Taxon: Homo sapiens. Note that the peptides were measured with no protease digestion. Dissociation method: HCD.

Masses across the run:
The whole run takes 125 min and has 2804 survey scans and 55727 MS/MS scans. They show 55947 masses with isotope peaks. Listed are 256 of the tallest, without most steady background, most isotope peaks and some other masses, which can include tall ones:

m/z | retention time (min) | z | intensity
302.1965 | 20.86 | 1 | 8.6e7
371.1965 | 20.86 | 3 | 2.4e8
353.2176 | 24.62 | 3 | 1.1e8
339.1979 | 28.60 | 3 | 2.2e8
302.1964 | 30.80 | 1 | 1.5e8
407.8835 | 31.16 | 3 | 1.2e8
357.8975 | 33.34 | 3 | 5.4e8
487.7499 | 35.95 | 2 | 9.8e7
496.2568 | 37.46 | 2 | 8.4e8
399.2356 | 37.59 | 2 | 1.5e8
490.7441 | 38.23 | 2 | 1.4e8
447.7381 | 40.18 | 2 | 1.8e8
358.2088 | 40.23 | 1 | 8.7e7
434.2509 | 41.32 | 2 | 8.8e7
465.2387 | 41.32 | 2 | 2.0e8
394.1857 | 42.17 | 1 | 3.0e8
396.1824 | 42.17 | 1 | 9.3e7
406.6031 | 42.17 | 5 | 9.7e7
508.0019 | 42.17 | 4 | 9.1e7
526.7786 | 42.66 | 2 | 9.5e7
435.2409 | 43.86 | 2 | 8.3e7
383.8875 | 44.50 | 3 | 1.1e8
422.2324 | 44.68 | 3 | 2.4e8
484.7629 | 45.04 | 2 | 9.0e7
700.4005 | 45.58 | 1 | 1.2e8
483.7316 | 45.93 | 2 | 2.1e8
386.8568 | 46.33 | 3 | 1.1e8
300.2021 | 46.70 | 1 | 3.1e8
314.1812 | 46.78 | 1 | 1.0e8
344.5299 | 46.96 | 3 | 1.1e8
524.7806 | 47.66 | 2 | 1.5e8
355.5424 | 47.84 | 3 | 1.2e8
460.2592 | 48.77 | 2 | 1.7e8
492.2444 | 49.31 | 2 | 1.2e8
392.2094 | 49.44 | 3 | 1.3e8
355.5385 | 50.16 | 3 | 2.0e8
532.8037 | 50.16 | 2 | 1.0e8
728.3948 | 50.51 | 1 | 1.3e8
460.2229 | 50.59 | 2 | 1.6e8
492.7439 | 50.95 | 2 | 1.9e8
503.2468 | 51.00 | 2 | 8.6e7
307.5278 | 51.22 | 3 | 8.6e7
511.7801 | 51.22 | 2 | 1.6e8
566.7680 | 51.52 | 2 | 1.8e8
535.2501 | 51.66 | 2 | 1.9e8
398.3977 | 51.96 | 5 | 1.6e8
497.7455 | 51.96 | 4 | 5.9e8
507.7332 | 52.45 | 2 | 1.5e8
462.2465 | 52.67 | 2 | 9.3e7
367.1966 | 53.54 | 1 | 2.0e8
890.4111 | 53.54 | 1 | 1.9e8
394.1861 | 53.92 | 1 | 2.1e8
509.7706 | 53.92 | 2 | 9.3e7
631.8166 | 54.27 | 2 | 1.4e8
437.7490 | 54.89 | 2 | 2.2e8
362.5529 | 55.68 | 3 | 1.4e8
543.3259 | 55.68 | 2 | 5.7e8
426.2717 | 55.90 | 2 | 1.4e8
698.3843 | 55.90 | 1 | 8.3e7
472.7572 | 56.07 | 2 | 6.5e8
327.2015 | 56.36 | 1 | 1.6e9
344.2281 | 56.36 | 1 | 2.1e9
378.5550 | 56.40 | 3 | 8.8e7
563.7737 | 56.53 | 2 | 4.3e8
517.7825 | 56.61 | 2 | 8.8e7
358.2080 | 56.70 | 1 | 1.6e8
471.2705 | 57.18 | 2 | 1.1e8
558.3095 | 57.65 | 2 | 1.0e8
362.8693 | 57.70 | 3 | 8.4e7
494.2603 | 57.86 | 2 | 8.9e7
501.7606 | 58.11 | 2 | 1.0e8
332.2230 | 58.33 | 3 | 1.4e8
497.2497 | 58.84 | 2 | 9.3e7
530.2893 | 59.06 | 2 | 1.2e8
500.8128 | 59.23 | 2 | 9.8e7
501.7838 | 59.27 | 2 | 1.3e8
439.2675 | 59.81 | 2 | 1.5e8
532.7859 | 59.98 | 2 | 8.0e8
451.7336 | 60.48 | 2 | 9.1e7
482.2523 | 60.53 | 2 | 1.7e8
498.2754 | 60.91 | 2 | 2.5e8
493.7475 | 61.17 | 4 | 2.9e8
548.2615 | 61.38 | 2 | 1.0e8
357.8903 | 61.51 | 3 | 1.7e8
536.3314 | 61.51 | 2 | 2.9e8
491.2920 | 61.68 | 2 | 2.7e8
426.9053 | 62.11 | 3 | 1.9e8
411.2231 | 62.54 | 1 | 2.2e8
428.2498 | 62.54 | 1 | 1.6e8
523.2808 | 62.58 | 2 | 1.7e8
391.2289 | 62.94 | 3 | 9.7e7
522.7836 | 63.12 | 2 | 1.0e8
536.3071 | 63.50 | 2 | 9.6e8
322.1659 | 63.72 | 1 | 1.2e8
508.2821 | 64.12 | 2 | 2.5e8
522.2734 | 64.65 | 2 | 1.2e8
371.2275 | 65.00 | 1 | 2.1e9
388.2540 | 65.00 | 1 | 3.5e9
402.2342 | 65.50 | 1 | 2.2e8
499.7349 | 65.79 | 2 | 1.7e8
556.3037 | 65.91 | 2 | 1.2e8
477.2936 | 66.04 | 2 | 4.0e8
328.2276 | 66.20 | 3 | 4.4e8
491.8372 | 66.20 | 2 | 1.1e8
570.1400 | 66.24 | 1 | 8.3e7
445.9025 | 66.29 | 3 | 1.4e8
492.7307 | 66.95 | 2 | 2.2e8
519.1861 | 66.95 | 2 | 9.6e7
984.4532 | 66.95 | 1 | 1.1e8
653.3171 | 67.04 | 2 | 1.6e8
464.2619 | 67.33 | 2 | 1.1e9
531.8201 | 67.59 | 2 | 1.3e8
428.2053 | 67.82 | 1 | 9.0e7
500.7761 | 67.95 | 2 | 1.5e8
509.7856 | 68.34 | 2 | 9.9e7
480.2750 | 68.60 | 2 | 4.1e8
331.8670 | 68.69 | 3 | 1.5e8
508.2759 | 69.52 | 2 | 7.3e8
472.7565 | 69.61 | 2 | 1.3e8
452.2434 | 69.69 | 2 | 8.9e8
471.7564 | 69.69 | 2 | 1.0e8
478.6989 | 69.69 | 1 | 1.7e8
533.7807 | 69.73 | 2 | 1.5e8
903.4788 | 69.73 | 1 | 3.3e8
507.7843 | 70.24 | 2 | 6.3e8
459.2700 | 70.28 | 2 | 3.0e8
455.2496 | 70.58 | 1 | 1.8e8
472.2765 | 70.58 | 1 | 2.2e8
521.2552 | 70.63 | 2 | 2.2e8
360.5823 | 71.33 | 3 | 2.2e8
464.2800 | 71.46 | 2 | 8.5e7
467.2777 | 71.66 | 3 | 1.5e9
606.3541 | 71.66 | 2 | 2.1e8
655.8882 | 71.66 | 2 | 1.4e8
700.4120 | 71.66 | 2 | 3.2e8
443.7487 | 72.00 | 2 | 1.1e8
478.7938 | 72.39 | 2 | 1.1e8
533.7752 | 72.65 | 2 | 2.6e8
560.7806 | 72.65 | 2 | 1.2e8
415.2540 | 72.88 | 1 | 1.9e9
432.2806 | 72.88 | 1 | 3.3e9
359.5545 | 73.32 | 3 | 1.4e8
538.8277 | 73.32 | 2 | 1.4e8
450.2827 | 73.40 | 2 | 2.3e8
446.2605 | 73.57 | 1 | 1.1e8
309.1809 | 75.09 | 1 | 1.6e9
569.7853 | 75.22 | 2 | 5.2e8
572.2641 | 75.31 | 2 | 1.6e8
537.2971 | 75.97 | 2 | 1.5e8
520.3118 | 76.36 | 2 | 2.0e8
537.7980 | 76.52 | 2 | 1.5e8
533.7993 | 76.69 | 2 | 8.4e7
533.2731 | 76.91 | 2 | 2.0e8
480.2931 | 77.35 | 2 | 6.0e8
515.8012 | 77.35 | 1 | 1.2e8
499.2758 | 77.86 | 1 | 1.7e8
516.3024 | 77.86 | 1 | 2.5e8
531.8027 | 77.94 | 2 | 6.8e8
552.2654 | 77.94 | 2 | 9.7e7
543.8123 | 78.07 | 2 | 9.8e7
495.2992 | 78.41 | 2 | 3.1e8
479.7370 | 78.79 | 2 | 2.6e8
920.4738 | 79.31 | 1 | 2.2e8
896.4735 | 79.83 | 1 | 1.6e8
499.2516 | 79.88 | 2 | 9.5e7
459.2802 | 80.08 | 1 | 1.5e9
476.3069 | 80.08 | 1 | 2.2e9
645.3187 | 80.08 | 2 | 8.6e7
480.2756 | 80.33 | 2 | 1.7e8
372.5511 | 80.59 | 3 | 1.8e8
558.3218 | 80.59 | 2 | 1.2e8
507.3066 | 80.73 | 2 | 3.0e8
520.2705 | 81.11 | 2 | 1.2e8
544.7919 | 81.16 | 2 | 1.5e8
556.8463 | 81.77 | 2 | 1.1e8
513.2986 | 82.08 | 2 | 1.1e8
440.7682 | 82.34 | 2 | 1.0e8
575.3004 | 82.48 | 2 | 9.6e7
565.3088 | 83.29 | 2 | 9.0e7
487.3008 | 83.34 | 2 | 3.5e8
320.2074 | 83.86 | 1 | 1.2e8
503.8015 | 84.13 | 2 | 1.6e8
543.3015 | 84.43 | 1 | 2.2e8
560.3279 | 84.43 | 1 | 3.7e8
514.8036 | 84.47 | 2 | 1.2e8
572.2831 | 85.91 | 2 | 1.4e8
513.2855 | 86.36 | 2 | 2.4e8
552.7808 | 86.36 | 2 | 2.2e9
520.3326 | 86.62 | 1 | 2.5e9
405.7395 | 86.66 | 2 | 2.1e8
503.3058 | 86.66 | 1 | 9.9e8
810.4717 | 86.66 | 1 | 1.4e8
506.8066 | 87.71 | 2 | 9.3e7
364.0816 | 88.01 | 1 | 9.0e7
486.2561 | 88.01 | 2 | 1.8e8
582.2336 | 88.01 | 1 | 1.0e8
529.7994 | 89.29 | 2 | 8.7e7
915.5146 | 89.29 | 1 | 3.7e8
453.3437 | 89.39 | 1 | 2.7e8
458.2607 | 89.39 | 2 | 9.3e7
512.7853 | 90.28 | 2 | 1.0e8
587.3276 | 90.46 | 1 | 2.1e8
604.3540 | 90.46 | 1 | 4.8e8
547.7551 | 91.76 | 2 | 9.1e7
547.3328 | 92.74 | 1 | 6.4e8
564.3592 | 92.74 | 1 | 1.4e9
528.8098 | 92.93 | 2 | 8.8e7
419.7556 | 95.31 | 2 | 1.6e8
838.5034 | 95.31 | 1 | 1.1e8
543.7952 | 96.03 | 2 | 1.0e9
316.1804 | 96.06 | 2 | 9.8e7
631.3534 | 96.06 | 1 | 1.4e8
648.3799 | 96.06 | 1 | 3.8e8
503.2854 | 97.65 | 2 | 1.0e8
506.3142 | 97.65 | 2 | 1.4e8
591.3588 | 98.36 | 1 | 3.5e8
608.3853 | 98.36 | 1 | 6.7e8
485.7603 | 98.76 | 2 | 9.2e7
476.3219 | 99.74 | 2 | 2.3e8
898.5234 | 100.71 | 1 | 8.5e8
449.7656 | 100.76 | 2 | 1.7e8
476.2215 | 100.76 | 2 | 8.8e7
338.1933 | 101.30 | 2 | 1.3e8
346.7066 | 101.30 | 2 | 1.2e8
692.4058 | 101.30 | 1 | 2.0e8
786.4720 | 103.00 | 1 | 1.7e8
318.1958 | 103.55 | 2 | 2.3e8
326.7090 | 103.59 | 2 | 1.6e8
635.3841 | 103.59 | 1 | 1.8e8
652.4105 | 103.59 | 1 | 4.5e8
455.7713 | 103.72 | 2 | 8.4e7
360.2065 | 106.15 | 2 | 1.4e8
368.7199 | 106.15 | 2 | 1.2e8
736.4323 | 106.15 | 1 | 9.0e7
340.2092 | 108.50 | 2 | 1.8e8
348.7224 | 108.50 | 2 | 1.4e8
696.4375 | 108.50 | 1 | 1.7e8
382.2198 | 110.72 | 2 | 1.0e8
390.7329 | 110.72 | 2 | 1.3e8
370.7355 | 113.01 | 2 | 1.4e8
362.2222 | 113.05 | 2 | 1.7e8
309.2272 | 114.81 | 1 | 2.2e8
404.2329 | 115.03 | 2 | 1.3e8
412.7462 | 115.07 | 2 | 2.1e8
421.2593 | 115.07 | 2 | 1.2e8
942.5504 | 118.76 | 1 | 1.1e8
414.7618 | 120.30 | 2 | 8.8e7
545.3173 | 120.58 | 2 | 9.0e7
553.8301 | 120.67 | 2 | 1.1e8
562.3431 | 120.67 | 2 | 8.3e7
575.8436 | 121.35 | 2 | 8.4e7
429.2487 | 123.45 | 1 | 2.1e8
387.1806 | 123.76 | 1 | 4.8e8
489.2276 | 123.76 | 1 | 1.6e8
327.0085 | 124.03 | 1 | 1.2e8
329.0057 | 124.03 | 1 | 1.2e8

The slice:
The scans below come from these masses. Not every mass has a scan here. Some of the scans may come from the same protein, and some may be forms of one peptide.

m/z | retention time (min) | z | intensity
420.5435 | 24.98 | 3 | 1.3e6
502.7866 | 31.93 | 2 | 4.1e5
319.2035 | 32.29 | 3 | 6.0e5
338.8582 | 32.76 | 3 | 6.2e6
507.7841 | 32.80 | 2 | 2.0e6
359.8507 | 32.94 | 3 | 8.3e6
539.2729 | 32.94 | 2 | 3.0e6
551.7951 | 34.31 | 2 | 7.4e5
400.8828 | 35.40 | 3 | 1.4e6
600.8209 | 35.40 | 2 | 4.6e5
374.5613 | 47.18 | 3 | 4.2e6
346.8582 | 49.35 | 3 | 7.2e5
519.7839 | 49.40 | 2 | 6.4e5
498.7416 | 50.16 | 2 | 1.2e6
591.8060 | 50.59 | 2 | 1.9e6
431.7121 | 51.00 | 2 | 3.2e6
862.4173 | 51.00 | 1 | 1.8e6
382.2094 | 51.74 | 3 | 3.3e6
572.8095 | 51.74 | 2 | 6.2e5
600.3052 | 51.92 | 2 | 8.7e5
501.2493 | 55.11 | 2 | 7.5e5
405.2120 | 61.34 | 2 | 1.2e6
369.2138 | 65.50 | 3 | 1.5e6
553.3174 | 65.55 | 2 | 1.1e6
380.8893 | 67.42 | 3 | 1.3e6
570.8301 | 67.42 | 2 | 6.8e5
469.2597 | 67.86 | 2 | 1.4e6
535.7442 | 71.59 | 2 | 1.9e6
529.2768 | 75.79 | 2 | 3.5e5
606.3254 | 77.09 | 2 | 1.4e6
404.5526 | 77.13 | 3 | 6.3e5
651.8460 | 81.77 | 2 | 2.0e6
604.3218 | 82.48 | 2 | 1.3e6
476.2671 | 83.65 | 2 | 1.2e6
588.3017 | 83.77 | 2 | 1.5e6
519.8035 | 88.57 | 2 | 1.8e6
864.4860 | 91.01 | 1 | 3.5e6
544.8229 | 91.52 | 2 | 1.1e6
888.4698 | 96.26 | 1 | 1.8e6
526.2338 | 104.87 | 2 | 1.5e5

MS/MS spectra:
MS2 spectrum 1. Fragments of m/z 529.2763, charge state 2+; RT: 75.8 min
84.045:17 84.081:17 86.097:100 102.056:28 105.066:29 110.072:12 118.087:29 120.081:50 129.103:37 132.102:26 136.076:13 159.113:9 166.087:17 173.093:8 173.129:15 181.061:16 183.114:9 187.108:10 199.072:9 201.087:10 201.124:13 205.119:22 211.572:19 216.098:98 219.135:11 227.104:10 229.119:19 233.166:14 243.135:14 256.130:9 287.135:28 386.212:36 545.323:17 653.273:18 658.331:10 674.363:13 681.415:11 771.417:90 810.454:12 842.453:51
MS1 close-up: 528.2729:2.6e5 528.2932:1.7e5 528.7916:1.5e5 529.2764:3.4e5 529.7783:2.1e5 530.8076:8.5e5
Peptide candidates: {"SQAPEAWRL": 0.95}
Protein: E3 ubiquitin-protein ligase TM129 (TMEM129, A0AVI4)
Assigned peaks:
132.102 y1
545.323 y4
674.363 y5
771.417 y6
386.212 y6 2+
842.453 y7
216.098 b2
287.135 b3
199.072 b2-NH3
173.093 int EA-CO
201.087 int EA
227.104 int PE
84.045 E-H2O immonium
86.097 L/I immonium
102.056 E immonium

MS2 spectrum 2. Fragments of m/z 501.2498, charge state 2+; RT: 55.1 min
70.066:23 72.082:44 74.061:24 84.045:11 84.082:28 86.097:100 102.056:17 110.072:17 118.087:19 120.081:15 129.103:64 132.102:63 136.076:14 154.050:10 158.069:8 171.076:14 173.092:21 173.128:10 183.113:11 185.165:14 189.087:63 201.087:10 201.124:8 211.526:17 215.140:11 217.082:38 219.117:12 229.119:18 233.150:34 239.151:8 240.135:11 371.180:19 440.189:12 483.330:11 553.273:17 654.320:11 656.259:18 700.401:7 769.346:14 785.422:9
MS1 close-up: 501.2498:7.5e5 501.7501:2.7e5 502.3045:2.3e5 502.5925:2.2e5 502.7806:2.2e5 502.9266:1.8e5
Peptide candidates: {"SESTHNLTL": 0.98}
Protein: Intermembrane lipid transfer protein VPS13C (VPS13C, Q709C8)
Assigned peaks:
132.102 y1
233.150 y2
785.422 y7
217.082 b2
656.259 b6
769.346 b7
215.140 y2-H2O
189.087 a2
440.189 int STHN
74.061 T immonium
84.045 E-H2O immonium
86.097 L/I immonium
102.056 E immonium
110.072 H immonium

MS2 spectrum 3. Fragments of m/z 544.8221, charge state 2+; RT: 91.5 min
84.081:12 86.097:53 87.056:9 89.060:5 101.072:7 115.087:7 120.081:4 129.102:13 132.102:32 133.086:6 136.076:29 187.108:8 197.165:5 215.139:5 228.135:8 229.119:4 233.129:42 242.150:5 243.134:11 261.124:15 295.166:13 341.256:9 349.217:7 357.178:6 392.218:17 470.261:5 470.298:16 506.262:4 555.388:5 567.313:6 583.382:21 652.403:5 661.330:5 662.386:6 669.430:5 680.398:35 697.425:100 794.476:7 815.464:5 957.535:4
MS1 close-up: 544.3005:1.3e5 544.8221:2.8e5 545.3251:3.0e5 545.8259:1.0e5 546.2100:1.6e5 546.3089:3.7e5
Peptide candidates: {"KVIEINPYL": 0.99}
Protein: Proteasome subunit beta type-5 (PSMB5, P28074) (or a close relative)
Assigned peaks:
132.102 y1
295.166 y2
392.218 y3
506.262 y4
341.256 b3
470.298 b4
583.382 b5
697.425 b6
349.217 b6 2+
794.476 b7
957.535 b8
680.398 b6-NH3
555.388 a5
669.430 a6
215.139 int IE-CO
228.135 int IN
233.129 int PY-CO
243.134 int IE
261.124 int PY
357.178 int EIN
470.261 int IEIN
84.081 K-NH3 immonium
86.097 L/I immonium
87.056 N immonium
136.076 Y immonium

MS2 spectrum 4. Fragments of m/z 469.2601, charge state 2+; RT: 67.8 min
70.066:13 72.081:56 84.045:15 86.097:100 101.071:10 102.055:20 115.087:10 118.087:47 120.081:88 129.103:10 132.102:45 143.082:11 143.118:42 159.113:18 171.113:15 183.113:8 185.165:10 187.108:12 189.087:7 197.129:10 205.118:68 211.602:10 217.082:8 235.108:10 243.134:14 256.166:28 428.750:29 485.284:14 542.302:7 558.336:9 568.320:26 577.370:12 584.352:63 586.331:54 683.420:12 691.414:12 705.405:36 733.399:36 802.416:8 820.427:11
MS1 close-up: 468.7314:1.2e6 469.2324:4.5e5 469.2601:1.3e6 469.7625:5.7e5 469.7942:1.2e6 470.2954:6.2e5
Peptide candidates: {"RISGATFSV": 0.95}
Protein: Proteasome subunit beta type-5 (PSMB5, P28074)
Assigned peaks:
118.087 y1
205.118 y2
485.284 b5
586.331 b6
733.399 b7
820.427 b8
187.108 y2-H2O
568.320 b6-H2O
802.416 b8-H2O
558.336 a6
705.405 a7
235.108 int FS
72.081 V immonium
86.097 L/I immonium
120.081 F immonium

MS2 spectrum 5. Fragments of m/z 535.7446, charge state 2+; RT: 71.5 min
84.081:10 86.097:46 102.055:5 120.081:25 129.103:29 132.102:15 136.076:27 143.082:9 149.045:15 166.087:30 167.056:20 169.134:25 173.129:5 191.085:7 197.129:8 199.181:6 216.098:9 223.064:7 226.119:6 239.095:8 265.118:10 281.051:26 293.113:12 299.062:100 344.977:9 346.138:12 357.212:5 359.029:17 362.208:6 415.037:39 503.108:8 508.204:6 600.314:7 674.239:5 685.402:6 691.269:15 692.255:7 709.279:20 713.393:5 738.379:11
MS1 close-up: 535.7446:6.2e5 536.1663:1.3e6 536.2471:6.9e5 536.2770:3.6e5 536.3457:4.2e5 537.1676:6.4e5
Peptide candidates: {"YESQSNPVF": 0.99}
Protein: Chloride channel CLIC-like protein 1 (CLCC1, Q96S66)
Assigned peaks:
166.087 y1
362.208 y3
293.113 b2
508.204 b4
709.279 b6
691.269 b6-H2O
692.255 b6-NH3
265.118 a2
102.055 E immonium
120.081 F immonium
136.076 Y immonium

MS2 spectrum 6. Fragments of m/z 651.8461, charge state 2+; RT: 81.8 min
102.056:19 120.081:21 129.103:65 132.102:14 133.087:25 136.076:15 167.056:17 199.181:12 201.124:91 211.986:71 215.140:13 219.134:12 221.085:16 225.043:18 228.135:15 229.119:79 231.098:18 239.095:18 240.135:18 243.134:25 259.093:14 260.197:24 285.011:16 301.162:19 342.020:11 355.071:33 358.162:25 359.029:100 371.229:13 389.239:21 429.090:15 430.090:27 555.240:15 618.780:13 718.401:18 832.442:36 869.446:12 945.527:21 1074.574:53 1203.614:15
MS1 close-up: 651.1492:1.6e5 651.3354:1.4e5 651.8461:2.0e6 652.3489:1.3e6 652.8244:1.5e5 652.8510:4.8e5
Peptide candidates: {"VEELNSEIEKL": 0.99}
Protein: CDK5 regulatory subunit-associated protein 2 (CDK5RAP2, Q96SN8)
Assigned peaks:
132.102 y1
260.197 y2
389.239 y3
718.401 y6
832.442 y7
945.527 y8
1074.574 y9
1203.614 y10
229.119 b2
358.162 b3
371.229 y3-H2O
201.124 a2
102.056 E immonium

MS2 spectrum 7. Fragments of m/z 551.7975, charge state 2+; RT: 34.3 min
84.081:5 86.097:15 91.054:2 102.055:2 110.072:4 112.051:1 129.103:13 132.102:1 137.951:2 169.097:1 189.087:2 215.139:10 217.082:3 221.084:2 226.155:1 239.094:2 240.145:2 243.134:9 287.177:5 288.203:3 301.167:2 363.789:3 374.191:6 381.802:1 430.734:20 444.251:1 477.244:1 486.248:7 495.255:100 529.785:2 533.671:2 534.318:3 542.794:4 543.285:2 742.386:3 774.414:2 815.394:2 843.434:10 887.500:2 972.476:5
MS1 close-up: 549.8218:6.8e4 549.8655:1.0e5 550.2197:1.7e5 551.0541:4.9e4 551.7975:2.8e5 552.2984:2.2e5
Peptide candidates: {"IETGERERL": 0.95}
Protein: Transcription and mRNA export factor ENY2 (ENY2, Q9NPA8)
Assigned peaks:
132.102 y1
288.203 y2
287.177 y4 2+
430.734 y7 2+
495.255 y8 2+
243.134 b2
815.394 b7
486.248 b8 2+
742.386 y6-NH3
843.434 y7-NH3
972.476 y8-NH3
477.244 b8-H2O 2+
215.139 a2
542.794 prec-H2O 2+
543.285 prec-NH3 2+
86.097 L/I immonium
102.055 E immonium

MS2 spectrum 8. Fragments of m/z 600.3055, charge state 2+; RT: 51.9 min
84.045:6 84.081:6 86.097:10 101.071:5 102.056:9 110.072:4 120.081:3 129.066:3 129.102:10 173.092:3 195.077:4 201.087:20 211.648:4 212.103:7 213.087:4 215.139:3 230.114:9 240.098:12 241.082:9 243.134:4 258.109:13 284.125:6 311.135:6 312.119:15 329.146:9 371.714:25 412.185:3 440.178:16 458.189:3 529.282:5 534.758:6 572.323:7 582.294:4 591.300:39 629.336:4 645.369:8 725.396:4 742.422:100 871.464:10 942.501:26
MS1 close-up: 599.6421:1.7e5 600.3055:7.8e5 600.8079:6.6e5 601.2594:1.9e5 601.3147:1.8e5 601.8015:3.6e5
Peptide candidates: {"QEAEPGSRVNL": 0.99}
Protein: Zinc finger protein ZXDC (ZXDC, Q2QGD7)
Assigned peaks:
645.369 y6
742.422 y7
371.714 y7 2+
871.464 y8
942.501 y9
258.109 b2
329.146 b3
458.189 b4
534.758 b10 2+
725.396 y7-NH3
240.098 b2-H2O
241.082 b2-NH3
311.135 b3-H2O
312.119 b3-NH3
440.178 b4-H2O
101.071 a1
230.114 a2
591.300 prec-H2O 2+
173.092 int EA-CO
201.087 int EA
284.125 int EPG
84.045 E-H2O immonium
86.097 L/I immonium
102.056 E immonium

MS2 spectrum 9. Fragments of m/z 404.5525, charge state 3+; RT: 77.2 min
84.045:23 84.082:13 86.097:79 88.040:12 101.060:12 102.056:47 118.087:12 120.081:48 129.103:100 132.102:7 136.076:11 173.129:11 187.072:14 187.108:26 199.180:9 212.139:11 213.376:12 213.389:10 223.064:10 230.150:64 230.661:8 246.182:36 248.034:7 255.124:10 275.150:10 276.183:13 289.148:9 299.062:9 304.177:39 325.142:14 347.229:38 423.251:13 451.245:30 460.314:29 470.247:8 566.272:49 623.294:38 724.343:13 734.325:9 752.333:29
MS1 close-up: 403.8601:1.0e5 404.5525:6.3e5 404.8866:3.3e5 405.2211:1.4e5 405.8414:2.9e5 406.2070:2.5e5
Peptide candidates: {"RFFDGELTKV": 0.99}
Protein: Glucosamine-6-phosphate deaminase 1 (GNPDA1, P46926)
Assigned peaks:
118.087 y1
246.182 y2
347.229 y3
460.314 y4
230.661 y4 2+
304.177 b2
451.245 b3
566.272 b4
623.294 b5
752.333 b6
734.325 b6-H2O
276.183 a2
423.251 a3
724.343 a6
187.072 int GE
212.139 int TK-H2O
230.150 int TK
84.045 E-H2O immonium
84.082 K-NH3 immonium
86.097 L/I immonium
88.040 D immonium
102.056 E immonium
120.081 F immonium

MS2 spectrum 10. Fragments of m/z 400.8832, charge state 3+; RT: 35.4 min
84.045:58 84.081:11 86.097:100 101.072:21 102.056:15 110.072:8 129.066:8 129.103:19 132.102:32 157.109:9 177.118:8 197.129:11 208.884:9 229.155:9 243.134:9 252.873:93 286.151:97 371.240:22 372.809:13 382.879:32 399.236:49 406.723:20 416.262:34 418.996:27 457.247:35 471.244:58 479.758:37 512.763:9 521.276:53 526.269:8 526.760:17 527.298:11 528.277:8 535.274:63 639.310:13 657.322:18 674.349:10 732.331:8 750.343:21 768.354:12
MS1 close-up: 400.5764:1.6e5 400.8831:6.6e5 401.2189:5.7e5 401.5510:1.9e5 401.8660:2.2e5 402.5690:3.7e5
Peptide candidates: {"RELQEREQL": 0.99}
Protein: CDK5 regulatory subunit-associated protein 2 (CDK5RAP2, Q96SN8)
Assigned peaks:
132.102 y1
674.349 y5
286.151 b2
399.236 b3
527.298 b4
406.723 b6 2+
471.244 b7 2+
535.274 b8 2+
243.134 y2-NH3
528.277 y4-NH3
657.322 y5-NH3
639.310 b5-NH3
526.269 b8-H2O 2+
526.760 b8-NH3 2+
371.240 a3
84.045 E-H2O immonium
86.097 L/I immonium
101.072 Q immonium
102.056 E immonium

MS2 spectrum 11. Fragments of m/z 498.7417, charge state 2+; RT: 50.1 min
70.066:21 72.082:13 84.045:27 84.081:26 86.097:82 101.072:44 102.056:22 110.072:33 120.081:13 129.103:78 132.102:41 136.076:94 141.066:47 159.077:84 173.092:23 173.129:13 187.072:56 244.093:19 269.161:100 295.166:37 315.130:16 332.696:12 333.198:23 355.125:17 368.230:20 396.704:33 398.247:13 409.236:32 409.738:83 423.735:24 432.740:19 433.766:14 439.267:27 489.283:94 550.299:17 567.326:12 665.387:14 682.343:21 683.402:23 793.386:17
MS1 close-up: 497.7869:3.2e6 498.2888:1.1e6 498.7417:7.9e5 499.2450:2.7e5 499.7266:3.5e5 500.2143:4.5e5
Peptide candidates: {"GEQDQAVHL": 0.99}
Protein: Protein NipSnap homolog 1 (NIPSNAP1, Q9BPW8) (or a close relative)
Assigned peaks:
132.102 y1
269.161 y2
368.230 y3
439.267 y4
567.326 y5
187.072 b2
315.130 b3
550.299 y5-NH3
793.386 y7-NH3
396.704 y7-H2O 2+
159.077 a2
244.093 int QD
72.082 V immonium
84.045 E-H2O immonium
86.097 L/I immonium
101.072 Q immonium
102.056 E immonium
110.072 H immonium

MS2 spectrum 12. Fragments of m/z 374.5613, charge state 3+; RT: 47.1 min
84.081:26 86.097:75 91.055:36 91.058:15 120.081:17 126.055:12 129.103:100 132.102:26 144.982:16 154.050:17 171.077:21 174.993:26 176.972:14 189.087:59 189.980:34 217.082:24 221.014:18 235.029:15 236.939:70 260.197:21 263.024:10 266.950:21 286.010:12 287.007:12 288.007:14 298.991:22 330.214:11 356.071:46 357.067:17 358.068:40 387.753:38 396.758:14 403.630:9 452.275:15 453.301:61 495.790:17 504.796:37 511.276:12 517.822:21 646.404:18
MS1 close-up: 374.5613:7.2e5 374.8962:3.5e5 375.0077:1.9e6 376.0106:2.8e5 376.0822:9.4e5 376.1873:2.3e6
Peptide candidates: {"SEFRKTIKL": 0.99}
Protein: AMMECR1-like protein (AMMECR1L, Q6DCA0)
Assigned peaks:
132.102 y1
260.197 y2
453.301 y7 2+
517.822 y8 2+
217.082 b2
495.790 b8 2+
189.087 a2
84.081 K-NH3 immonium
86.097 L/I immonium
120.081 F immonium

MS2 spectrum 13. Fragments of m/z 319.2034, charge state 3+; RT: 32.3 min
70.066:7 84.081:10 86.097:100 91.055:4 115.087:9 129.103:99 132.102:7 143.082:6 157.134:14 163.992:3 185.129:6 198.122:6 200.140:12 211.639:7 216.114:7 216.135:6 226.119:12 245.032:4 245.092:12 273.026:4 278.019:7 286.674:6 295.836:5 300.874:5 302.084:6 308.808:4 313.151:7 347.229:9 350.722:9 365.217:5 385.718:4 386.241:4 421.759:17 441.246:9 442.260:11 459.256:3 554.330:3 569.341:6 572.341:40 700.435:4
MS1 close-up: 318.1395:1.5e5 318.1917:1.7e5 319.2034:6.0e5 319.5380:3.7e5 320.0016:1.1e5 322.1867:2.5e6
Peptide candidates: {"LAAKPQSKL": 0.99}
Protein: Catenin alpha-1 (CTNNA1, P35221)
Assigned peaks:
132.102 y1
347.229 y3
572.341 y5
286.674 y5 2+
700.435 y6
350.722 y6 2+
386.241 y7 2+
421.759 y8 2+
185.129 b2
554.330 y5-H2O
157.134 a2
115.087 int AA-CO
143.082 int AA
198.122 int PQ-CO
200.140 int AK
216.135 int SK
226.119 int PQ
313.151 int PQS
441.246 int KPQS
70.066 P immonium
84.081 K-NH3 immonium
86.097 L/I immonium

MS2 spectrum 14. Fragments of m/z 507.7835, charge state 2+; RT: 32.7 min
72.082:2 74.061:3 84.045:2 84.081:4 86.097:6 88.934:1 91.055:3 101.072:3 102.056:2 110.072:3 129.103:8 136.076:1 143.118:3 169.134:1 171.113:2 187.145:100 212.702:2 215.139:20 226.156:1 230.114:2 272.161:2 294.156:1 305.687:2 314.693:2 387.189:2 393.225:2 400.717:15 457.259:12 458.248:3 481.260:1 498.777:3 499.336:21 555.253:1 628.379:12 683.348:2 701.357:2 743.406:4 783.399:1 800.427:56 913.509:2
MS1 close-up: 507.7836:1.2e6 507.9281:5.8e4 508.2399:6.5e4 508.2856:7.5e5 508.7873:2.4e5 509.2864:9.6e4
Peptide candidates: {"TLGDEPRKV": 0.99}
Protein: Choline kinase alpha (CHKA, P35790)
Assigned peaks:
499.336 y4
628.379 y5
314.693 y5 2+
743.406 y6
800.427 y7
400.717 y7 2+
913.509 y8
457.259 y8 2+
215.139 b2
272.161 b3
387.189 b4
305.687 y5-H2O 2+
783.399 y7-NH3
74.061 a1
187.145 a2
498.777 prec-H2O 2+
143.118 int LG-CO
171.113 int LG
72.082 V immonium
84.045 E-H2O immonium
84.081 K-NH3 immonium
86.097 L/I immonium
102.056 E immonium

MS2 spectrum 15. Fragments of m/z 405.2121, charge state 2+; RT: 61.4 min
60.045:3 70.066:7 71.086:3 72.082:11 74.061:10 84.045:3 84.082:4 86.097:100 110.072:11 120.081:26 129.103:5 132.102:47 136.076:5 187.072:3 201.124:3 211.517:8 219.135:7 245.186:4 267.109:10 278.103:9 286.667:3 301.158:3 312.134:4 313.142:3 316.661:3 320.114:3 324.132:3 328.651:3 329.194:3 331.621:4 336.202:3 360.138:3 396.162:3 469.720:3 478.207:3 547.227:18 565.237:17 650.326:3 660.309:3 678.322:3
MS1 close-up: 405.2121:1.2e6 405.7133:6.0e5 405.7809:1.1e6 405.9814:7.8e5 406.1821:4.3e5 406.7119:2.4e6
Peptide candidates: {"HEGPGSLL": 0.80}
Protein: Insulin-degrading enzyme (IDE, P14735), if the peptide is right
Assigned peaks:
132.102 y1
245.186 y2
267.109 b2
324.132 b3
478.207 b5
565.237 b6
678.322 b7
547.227 b6-H2O
660.309 b7-H2O
650.326 a7
187.072 int EG
201.124 int SL
60.045 S immonium
70.066 P immonium
84.045 E-H2O immonium
86.097 L/I immonium
110.072 H immonium

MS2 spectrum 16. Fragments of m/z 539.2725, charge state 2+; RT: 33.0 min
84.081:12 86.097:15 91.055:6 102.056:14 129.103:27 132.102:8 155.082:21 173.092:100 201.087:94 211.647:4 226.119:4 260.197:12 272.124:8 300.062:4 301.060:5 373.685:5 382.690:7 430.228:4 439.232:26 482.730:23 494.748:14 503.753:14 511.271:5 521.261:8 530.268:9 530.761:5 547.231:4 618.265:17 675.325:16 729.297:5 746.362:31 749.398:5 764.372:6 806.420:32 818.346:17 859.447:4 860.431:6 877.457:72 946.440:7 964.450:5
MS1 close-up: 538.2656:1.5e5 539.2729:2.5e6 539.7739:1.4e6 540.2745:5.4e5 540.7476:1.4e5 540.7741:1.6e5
Peptide candidates: {"AEAGSRMDKL": 0.99}
Protein: Catenin alpha-1 (CTNNA1, P35221) (or a close relative)
Assigned peaks:
132.102 y1
260.197 y2
749.398 y6
806.420 y7
877.457 y8
439.232 y8 2+
503.753 y9 2+
201.087 b2
272.124 b3
818.346 b8
946.440 b9
859.447 y8-H2O
860.431 y8-NH3
430.228 y8-H2O 2+
494.748 y9-H2O 2+
173.092 a2
530.268 prec-H2O 2+
530.761 prec-NH3 2+
84.081 K-NH3 immonium
86.097 L/I immonium
102.056 E immonium

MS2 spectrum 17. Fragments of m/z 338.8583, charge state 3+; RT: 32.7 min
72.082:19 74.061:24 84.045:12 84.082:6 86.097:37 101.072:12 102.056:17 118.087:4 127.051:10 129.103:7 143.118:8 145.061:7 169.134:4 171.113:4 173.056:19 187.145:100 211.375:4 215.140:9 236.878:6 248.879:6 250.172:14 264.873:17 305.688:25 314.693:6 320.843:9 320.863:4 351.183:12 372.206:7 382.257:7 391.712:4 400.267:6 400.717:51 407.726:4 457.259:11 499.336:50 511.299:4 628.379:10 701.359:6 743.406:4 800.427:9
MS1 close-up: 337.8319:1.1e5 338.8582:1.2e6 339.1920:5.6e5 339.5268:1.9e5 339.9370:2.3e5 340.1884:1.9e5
Same neutral mass as scan 14, in a different charge state and at about the same time. Shared peaks include scan 14's b2, y4, y5, y5 2+, y6, y7, y7 2+ and y8 2+.
Peptide candidates: {"TLGDEPRKV": 0.99}
Protein: Choline kinase alpha (CHKA, P35790)
Assigned peaks:
118.087 y1
499.336 y4
250.172 y4 2+
628.379 y5
314.693 y5 2+
743.406 y6
372.206 y6 2+
800.427 y7
400.717 y7 2+
457.259 y8 2+
215.140 b2
305.688 y5-H2O 2+
391.712 y7-H2O 2+
74.061 a1
187.145 a2
143.118 int LG-CO
145.061 int GD-CO
171.113 int LG
173.056 int GD
382.257 int PRK
511.299 int EPRK
72.082 V immonium
84.045 E-H2O immonium
84.082 K-NH3 immonium
86.097 L/I immonium
102.056 E immonium

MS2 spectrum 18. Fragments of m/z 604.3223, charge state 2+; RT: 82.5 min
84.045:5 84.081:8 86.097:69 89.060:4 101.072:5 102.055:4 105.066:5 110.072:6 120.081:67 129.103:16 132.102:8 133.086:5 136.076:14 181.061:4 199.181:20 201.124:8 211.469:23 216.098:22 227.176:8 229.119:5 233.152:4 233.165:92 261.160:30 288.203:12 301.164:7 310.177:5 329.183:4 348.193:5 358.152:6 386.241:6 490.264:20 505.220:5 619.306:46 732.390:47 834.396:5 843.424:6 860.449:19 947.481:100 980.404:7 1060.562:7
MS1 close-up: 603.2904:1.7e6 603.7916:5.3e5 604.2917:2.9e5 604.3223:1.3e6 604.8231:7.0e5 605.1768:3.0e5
Peptide candidates: {"FLSQIESDRL": 0.99}
Protein: Hexokinase-1 (HK1, P19367) (or a close relative)
Assigned peaks:
132.102 y1
288.203 y2
490.264 y4
619.306 y5
732.390 y6
860.449 y7
947.481 y8
1060.562 y9
261.160 b2
348.193 b3
843.424 y7-NH3
233.165 a2
201.124 int LS
216.098 int SQ
329.183 int LSQ
84.045 E-H2O immonium
86.097 L/I immonium
101.072 Q immonium
102.055 E immonium
120.081 F immonium

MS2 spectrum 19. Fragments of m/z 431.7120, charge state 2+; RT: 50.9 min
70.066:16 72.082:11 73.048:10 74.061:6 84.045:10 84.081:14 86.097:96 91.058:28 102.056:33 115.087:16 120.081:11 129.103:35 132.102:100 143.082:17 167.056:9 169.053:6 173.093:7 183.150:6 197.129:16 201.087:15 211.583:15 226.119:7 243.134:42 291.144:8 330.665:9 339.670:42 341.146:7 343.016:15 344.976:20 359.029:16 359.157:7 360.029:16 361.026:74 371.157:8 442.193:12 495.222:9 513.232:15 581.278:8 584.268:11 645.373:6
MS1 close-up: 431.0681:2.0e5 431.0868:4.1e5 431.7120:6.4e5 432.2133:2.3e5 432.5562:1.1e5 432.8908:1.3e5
Peptide candidates: {"AATESAAEL": 0.90}
Protein: Carbohydrate deacetylase (YDJC, A8MPS7)
Assigned peaks:
132.102 y1
143.082 b2
243.134 y2-H2O
226.119 b3-H2O
442.193 b5-H2O
513.232 b6-H2O
584.268 b7-H2O
115.087 a2
359.157 int ESAA
74.061 T immonium
84.045 E-H2O immonium
86.097 L/I immonium
102.056 E immonium

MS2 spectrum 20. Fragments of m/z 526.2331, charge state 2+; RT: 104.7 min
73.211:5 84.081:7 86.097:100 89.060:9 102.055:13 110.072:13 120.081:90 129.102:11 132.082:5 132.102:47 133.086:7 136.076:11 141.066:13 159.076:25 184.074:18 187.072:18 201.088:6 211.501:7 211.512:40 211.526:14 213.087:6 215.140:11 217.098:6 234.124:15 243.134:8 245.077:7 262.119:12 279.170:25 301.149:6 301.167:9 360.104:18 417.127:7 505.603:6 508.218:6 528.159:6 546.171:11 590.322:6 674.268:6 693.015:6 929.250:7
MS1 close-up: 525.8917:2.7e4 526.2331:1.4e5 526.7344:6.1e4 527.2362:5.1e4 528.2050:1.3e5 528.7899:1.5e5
Peptide candidates: {"GEDDEINFL": 0.99}
Protein: CDK5 regulatory subunit-associated protein 2 (CDK5RAP2, Q96SN8)
Assigned peaks:
132.102 y1
279.170 y2
187.072 b2
417.127 b4
546.171 b5
528.159 b5-H2O
159.076 a2
215.140 int EI-CO
234.124 int NF-CO
243.134 int EI
245.077 int ED
262.119 int NF
360.104 int EDD
86.097 L/I immonium
102.055 E immonium
120.081 F immonium

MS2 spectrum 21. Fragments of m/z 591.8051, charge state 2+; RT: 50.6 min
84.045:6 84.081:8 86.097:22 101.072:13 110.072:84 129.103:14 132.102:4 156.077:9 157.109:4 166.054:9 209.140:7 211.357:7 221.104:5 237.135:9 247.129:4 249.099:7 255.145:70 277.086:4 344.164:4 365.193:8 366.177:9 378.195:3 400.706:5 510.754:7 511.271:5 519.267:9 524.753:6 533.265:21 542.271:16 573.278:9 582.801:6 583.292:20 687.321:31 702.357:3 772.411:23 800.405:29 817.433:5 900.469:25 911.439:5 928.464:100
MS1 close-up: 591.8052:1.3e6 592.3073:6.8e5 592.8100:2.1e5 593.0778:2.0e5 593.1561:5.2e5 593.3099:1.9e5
Peptide candidates: {"RTWENIQHV": 0.99}
Protein: Mediator of RNA polymerase II transcription subunit 13-like (MED13L, Q71F56)
Assigned peaks:
255.145 y2
573.278 b4
687.321 b5
344.164 b5 2+
800.405 b6
400.706 b6 2+
928.464 b7
533.265 b8 2+
237.135 y2-H2O
365.193 y3-H2O
366.177 y3-NH3
911.439 b7-NH3
524.753 b8-NH3 2+
772.411 a6
900.469 a7
582.801 prec-H2O 2+
583.292 prec-NH3 2+
84.045 E-H2O immonium
86.097 L/I immonium
101.072 Q immonium
110.072 H immonium

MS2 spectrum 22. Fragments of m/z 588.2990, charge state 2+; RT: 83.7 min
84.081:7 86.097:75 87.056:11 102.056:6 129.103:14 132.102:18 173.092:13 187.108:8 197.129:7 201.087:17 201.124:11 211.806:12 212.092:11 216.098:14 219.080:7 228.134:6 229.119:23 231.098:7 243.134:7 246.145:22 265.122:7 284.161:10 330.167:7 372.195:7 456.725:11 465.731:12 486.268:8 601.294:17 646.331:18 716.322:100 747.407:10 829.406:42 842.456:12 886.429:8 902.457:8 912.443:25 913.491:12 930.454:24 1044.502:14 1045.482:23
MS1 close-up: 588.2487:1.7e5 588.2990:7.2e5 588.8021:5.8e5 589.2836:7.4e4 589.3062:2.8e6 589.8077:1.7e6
Peptide candidates: {"RESLDDLTNL": 0.98}
Protein: Insulin-degrading enzyme (IDE, P14735)
Assigned peaks:
132.102 y1
246.145 y2
486.268 b4
601.294 b5
716.322 b6
829.406 b7
930.454 b8
465.731 b8 2+
1044.502 b9
228.134 y2-H2O
229.119 y2-NH3
330.167 y3-NH3
912.443 b8-H2O
456.725 b8-H2O 2+
902.457 a8
201.124 int SL
216.098 int TN
86.097 L/I immonium
87.056 N immonium
102.056 E immonium

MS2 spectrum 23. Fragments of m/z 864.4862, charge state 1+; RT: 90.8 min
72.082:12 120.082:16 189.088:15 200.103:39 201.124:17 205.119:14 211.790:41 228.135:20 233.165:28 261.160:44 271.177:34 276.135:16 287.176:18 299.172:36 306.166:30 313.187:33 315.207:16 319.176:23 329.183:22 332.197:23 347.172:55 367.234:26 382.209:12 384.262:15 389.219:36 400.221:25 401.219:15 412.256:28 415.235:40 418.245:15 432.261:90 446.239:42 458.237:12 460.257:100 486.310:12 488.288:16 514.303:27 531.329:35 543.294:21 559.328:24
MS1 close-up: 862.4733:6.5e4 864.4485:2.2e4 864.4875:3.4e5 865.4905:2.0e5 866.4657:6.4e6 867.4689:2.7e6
Peptide candidates: {"FLAGAVTSV": 0.80, "FLAGVASLS": 0.15}
More than one sequence is compatible with the scan.
Protein: Carbohydrate deacetylase (YDJC, A8MPS7), if the peptide is right
Assigned peaks (top candidate):
205.119 y2
306.166 y3
261.160 b2
332.197 b3
389.219 b4
460.257 b5
559.328 b6
233.165 a2
432.261 a5
531.329 a6
200.103 int AGA
228.135 int GAV
299.172 int AGAV
313.187 int LAGA
329.183 int GAVT
72.082 V immonium
120.082 F immonium

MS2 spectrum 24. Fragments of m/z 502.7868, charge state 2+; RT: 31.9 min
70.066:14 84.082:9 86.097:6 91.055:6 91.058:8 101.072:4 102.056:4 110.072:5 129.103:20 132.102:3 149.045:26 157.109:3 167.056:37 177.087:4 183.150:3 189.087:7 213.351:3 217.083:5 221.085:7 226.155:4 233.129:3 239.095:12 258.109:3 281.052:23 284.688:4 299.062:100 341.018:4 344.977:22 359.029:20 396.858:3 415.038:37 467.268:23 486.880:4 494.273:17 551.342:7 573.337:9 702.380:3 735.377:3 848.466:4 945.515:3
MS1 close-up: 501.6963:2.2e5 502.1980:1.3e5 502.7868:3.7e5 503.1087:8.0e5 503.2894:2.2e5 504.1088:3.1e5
Peptide candidates: {"RLAARPYSA": 0.90}
Protein: DNA repair protein complementing XP-A cells (XPA, P23025)
Assigned peaks:
177.087 y2
735.377 y7
848.466 y8
284.688 b5 2+
551.342 b5-NH3
494.273 prec-NH3 2+
70.066 P immonium
86.097 L/I immonium

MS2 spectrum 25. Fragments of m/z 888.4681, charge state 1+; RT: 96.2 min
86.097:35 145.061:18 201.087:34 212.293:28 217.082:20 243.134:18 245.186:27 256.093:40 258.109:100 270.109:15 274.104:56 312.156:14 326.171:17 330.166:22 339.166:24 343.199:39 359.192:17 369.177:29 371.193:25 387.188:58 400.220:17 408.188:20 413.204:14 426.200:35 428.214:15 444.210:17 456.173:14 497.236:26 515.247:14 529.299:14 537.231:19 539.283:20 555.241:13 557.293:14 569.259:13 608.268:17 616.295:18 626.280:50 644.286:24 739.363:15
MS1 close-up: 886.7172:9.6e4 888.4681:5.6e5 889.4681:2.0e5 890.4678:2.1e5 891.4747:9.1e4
Peptide candidates: {"AEGLGSELL": 0.98}
Protein: Echinoderm microtubule-associated protein-like 3 (EML3, Q32P44)
Assigned peaks:
245.186 y2
201.087 b2
258.109 b3
371.193 b4
428.214 b5
515.247 b6
644.286 b7
497.236 b6-H2O
626.280 b7-H2O
739.363 b8-H2O
343.199 a4
400.220 a5
616.295 a7
256.093 int GSE-H2O
274.104 int GSE
312.156 int SEL-H2O
330.166 int SEL
387.188 int LGSE
86.097 L/I immonium

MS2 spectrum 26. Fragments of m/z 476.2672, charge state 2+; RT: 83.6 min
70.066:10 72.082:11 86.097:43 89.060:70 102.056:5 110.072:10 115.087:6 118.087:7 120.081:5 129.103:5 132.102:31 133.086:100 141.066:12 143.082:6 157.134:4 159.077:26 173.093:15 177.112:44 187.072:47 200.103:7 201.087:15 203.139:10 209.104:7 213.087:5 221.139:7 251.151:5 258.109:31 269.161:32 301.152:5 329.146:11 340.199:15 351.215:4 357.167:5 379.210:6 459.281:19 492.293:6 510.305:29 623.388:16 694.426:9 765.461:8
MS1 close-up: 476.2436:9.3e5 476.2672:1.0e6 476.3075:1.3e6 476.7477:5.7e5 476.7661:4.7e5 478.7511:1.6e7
Peptide candidates: {"GEAALGIAHL": 0.99}
Protein: NADP-dependent malic enzyme (ME1, P48163)
Assigned peaks:
132.102 y1
269.161 y2
340.199 y3
510.305 y5
623.388 y6
694.426 y7
765.461 y8
187.072 b2
258.109 b3
329.146 b4
251.151 y2-H2O
159.077 a2
301.152 a4
115.087 int AA-CO
143.082 int AA
173.093 int EA-CO
201.087 int EA
209.104 int AH
379.210 int GIAH
86.097 L/I immonium
102.056 E immonium
110.072 H immonium

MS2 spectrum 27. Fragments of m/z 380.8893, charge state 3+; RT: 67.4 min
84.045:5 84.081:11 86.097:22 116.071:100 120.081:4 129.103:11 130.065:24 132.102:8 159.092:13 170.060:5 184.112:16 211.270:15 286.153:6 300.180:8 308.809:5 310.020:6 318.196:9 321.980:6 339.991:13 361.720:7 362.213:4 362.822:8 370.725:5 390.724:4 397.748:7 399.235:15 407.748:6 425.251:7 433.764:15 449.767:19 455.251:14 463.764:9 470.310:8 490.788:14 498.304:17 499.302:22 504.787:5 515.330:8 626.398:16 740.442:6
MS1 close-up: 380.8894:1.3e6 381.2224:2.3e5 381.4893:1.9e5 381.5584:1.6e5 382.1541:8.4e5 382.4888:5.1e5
Peptide candidates: {"RELVKNWVP": 0.99}
Protein: Cytochrome b-c1 complex subunit 10 (UQCR11, O14957)
Assigned peaks:
116.071 y1
286.153 b2
399.235 b3
498.304 b4
626.398 b5
740.442 b6
370.725 b6 2+
463.764 b7 2+
361.720 b6-H2O 2+
362.213 b6-NH3 2+
455.251 b7-NH3 2+
504.787 b8-NH3 2+
470.310 a4
84.045 E-H2O immonium
84.081 K-NH3 immonium
86.097 L/I immonium
159.092 W immonium

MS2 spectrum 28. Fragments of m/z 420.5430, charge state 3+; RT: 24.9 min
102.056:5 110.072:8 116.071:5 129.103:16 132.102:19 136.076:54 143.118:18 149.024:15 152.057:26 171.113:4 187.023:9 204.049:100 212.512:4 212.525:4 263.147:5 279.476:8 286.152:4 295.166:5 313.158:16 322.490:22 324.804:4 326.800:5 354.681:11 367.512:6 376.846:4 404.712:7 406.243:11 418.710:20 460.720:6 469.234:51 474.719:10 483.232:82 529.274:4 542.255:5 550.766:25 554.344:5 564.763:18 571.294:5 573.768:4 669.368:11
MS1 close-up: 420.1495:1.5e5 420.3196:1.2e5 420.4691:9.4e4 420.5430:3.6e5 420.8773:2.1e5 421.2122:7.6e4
Peptide candidates: {"REERHQEYL": 0.99}
Protein: Nucleolar protein 12 (NOL12, Q9UGY1)
Assigned peaks:
132.102 y1
295.166 y2
286.152 b2
571.294 b4
354.681 b5 2+
418.710 b6 2+
483.232 b7 2+
564.763 b8 2+
474.719 b7-NH3 2+
102.056 E immonium
110.072 H immonium
136.076 Y immonium

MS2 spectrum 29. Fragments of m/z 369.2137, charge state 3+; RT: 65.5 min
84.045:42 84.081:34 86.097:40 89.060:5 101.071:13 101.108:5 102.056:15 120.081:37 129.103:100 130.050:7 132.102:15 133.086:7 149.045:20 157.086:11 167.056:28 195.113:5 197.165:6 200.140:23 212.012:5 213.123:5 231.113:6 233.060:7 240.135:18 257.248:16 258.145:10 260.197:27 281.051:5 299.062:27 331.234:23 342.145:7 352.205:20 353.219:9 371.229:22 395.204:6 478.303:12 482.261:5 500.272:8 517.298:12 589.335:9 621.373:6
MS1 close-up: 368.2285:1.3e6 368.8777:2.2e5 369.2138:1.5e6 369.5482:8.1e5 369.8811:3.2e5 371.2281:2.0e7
Peptide candidates: {"KELEQFAKL": 0.99}
Protein: POU domain, class 5, transcription factor 1 (POU5F1, Q01860) (or a close relative)
Assigned peaks:
132.102 y1
260.197 y2
331.234 y3
478.303 y4
258.145 b2
371.229 b3
500.272 b4
589.335 y5-NH3
240.135 b2-H2O
353.219 b3-H2O
482.261 b4-H2O
101.108 a1
84.045 E-H2O immonium
84.081 K-NH3 immonium
86.097 L/I immonium
101.071 Q immonium
102.056 E immonium
120.081 F immonium

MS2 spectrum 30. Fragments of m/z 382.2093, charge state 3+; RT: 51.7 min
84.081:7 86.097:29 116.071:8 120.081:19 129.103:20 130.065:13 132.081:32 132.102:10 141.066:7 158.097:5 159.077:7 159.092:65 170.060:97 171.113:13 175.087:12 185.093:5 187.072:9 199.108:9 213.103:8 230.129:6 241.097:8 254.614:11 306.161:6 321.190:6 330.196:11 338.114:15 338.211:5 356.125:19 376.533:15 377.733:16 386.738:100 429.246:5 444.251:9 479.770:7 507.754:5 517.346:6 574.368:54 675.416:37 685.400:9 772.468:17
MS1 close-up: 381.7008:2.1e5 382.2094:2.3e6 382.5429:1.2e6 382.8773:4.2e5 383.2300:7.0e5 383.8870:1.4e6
Peptide candidates: {"WADPTGTRKL": 0.99}
Protein: Intermembrane lipid transfer protein VPS13C (VPS13C, Q709C8)
Assigned peaks:
132.102 y1
517.346 y4
574.368 y5
675.416 y6
338.211 y6 2+
772.468 y7
386.738 y7 2+
444.251 y8 2+
479.770 y9 2+
377.733 y7-H2O 2+
230.129 a2
376.533 prec-NH3 3+
141.066 int TG-H2O
159.077 int TG
171.113 int PT-CO
187.072 int AD
199.108 int PT
84.081 K-NH3 immonium
86.097 L/I immonium
159.092 W immonium

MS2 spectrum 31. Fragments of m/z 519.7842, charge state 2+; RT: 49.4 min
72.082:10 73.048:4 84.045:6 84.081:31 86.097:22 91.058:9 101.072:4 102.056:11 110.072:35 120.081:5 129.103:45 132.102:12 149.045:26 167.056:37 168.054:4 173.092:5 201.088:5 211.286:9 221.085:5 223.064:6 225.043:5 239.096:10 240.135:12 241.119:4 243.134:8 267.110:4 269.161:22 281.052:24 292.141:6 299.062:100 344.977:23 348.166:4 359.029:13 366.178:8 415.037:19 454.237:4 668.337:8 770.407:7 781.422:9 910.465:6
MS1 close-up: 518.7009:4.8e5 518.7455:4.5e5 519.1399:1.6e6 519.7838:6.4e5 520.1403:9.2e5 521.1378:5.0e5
Peptide candidates: {"KEIGENVHI": 0.98}
Protein: Kelch repeat and BTB domain-containing protein 4 (KBTBD4, Q9NVX7)
Assigned peaks:
132.102 y1
269.161 y2
668.337 y6
781.422 y7
910.465 y8
770.407 b7
454.237 b8 2+
240.135 b2-H2O
241.119 b2-NH3
72.082 V immonium
84.045 E-H2O immonium
84.081 K-NH3 immonium
86.097 L/I immonium
102.056 E immonium
110.072 H immonium

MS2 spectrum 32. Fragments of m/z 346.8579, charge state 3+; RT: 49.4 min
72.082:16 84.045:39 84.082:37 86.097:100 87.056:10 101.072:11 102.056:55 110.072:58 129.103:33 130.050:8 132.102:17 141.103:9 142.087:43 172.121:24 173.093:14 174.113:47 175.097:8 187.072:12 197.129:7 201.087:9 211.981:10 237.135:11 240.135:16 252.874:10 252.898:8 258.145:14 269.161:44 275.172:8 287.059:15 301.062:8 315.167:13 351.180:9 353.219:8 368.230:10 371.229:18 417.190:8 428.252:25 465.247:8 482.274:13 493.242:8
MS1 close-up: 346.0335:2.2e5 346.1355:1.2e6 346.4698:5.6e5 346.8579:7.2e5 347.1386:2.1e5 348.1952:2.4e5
Peptide candidates: {"KEIGENVHI": 0.99}
Protein: Kelch repeat and BTB domain-containing protein 4 (KBTBD4, Q9NVX7)
Assigned peaks:
132.102 y1
269.161 y2
368.230 y3
482.274 y4
258.145 b2
371.229 b3
428.252 b4
465.247 y4-NH3
240.135 b2-H2O
353.219 b3-H2O
187.072 int GE
237.135 int VH
351.180 int NVH
72.082 V immonium
84.045 E-H2O immonium
84.082 K-NH3 immonium
86.097 L/I immonium
87.056 N immonium
102.056 E immonium
110.072 H immonium

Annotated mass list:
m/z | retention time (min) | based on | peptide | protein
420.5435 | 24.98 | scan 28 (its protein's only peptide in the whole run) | REERHQEYL | NOL12 (rests on one peptide)
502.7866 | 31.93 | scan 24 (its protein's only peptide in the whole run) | RLAARPYSA | XPA (rests on one peptide)
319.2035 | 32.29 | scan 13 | LAAKPQSKL | CTNNA1
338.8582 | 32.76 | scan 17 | TLGDEPRKV | CHKA
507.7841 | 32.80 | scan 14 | TLGDEPRKV | CHKA
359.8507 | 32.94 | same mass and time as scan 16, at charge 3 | AEAGSRMDKL | CTNNA1 (or a close relative)
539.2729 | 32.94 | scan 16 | AEAGSRMDKL | CTNNA1 (or a close relative)
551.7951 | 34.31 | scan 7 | IETGERERL | ENY2
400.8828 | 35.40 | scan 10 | RELQEREQL | CDK5RAP2
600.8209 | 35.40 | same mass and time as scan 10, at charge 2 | RELQEREQL | CDK5RAP2
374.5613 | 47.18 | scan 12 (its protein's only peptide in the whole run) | SEFRKTIKL | AMMECR1L (rests on one peptide)
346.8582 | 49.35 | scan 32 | KEIGENVHI | KBTBD4
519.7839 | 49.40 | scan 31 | KEIGENVHI | KBTBD4
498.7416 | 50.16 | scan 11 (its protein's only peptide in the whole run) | GEQDQAVHL | NIPSNAP1 (or a close relative) (rests on one peptide)
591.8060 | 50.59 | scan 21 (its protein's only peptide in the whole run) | RTWENIQHV | MED13L (rests on one peptide)
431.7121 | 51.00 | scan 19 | AATESAAEL | YDJC
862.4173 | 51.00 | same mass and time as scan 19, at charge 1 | AATESAAEL | YDJC
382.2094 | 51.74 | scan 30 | WADPTGTRKL | VPS13C
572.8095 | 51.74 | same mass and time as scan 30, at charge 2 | WADPTGTRKL | VPS13C
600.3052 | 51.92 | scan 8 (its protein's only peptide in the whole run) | QEAEPGSRVNL | ZXDC (rests on one peptide)
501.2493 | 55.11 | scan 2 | SESTHNLTL | VPS13C
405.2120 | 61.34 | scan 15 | HEGPGSLL (uncertain) | IDE, if the peptide is right
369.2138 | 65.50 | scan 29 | KELEQFAKL | POU5F1 (or a close relative)
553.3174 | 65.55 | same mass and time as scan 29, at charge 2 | KELEQFAKL | POU5F1 (or a close relative)
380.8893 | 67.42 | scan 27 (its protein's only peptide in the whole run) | RELVKNWVP | UQCR11 (rests on one peptide)
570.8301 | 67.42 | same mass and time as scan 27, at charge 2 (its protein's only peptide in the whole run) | RELVKNWVP | UQCR11 (rests on one peptide)
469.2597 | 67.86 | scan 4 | RISGATFSV | PSMB5
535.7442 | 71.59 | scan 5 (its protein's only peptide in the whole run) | YESQSNPVF | CLCC1 (rests on one peptide)
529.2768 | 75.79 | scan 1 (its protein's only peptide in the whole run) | SQAPEAWRL | TMEM129 (rests on one peptide)
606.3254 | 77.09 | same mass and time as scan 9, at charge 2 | RFFDGELTKV | GNPDA1
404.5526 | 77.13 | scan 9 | RFFDGELTKV | GNPDA1
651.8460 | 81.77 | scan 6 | VEELNSEIEKL | CDK5RAP2
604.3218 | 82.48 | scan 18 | FLSQIESDRL | HK1 (or a close relative)
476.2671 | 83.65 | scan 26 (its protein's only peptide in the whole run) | GEAALGIAHL | ME1 (rests on one peptide)
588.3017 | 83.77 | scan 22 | RESLDDLTNL | IDE
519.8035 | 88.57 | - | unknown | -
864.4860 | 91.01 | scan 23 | FLAGAVTSV (uncertain) | YDJC, if the peptide is right
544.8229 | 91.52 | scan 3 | KVIEINPYL | PSMB5 (or a close relative)
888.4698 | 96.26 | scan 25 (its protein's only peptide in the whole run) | AEGLGSELL | EML3 (rests on one peptide)
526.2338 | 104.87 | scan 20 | GEDDEINFL | CDK5RAP2

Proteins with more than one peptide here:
- Scans 2 and 30: 2 peptides of Intermembrane lipid transfer protein VPS13C (VPS13C, Q709C8). These scans cover residues 515-523 and 3011-3020 of its 3753 residues.
- Scans 3 and 4: 2 peptides of Proteasome subunit beta type-5 (PSMB5, P28074). These scans cover residues 92-100 and 179-187 of its 263 residues. 1 of the peptides could also come from a close relative.
- Scans 6, 10 and 20: 3 peptides of CDK5 regulatory subunit-associated protein 2 (CDK5RAP2, Q96SN8). These scans cover residues 115-123, 334-344 and 716-724 of its 1893 residues.
- Scans 13 and 16: 2 peptides of Catenin alpha-1 (CTNNA1, P35221). These scans cover residues 471-479 and 750-759 of its 906 residues. 1 of the peptides could also come from a close relative.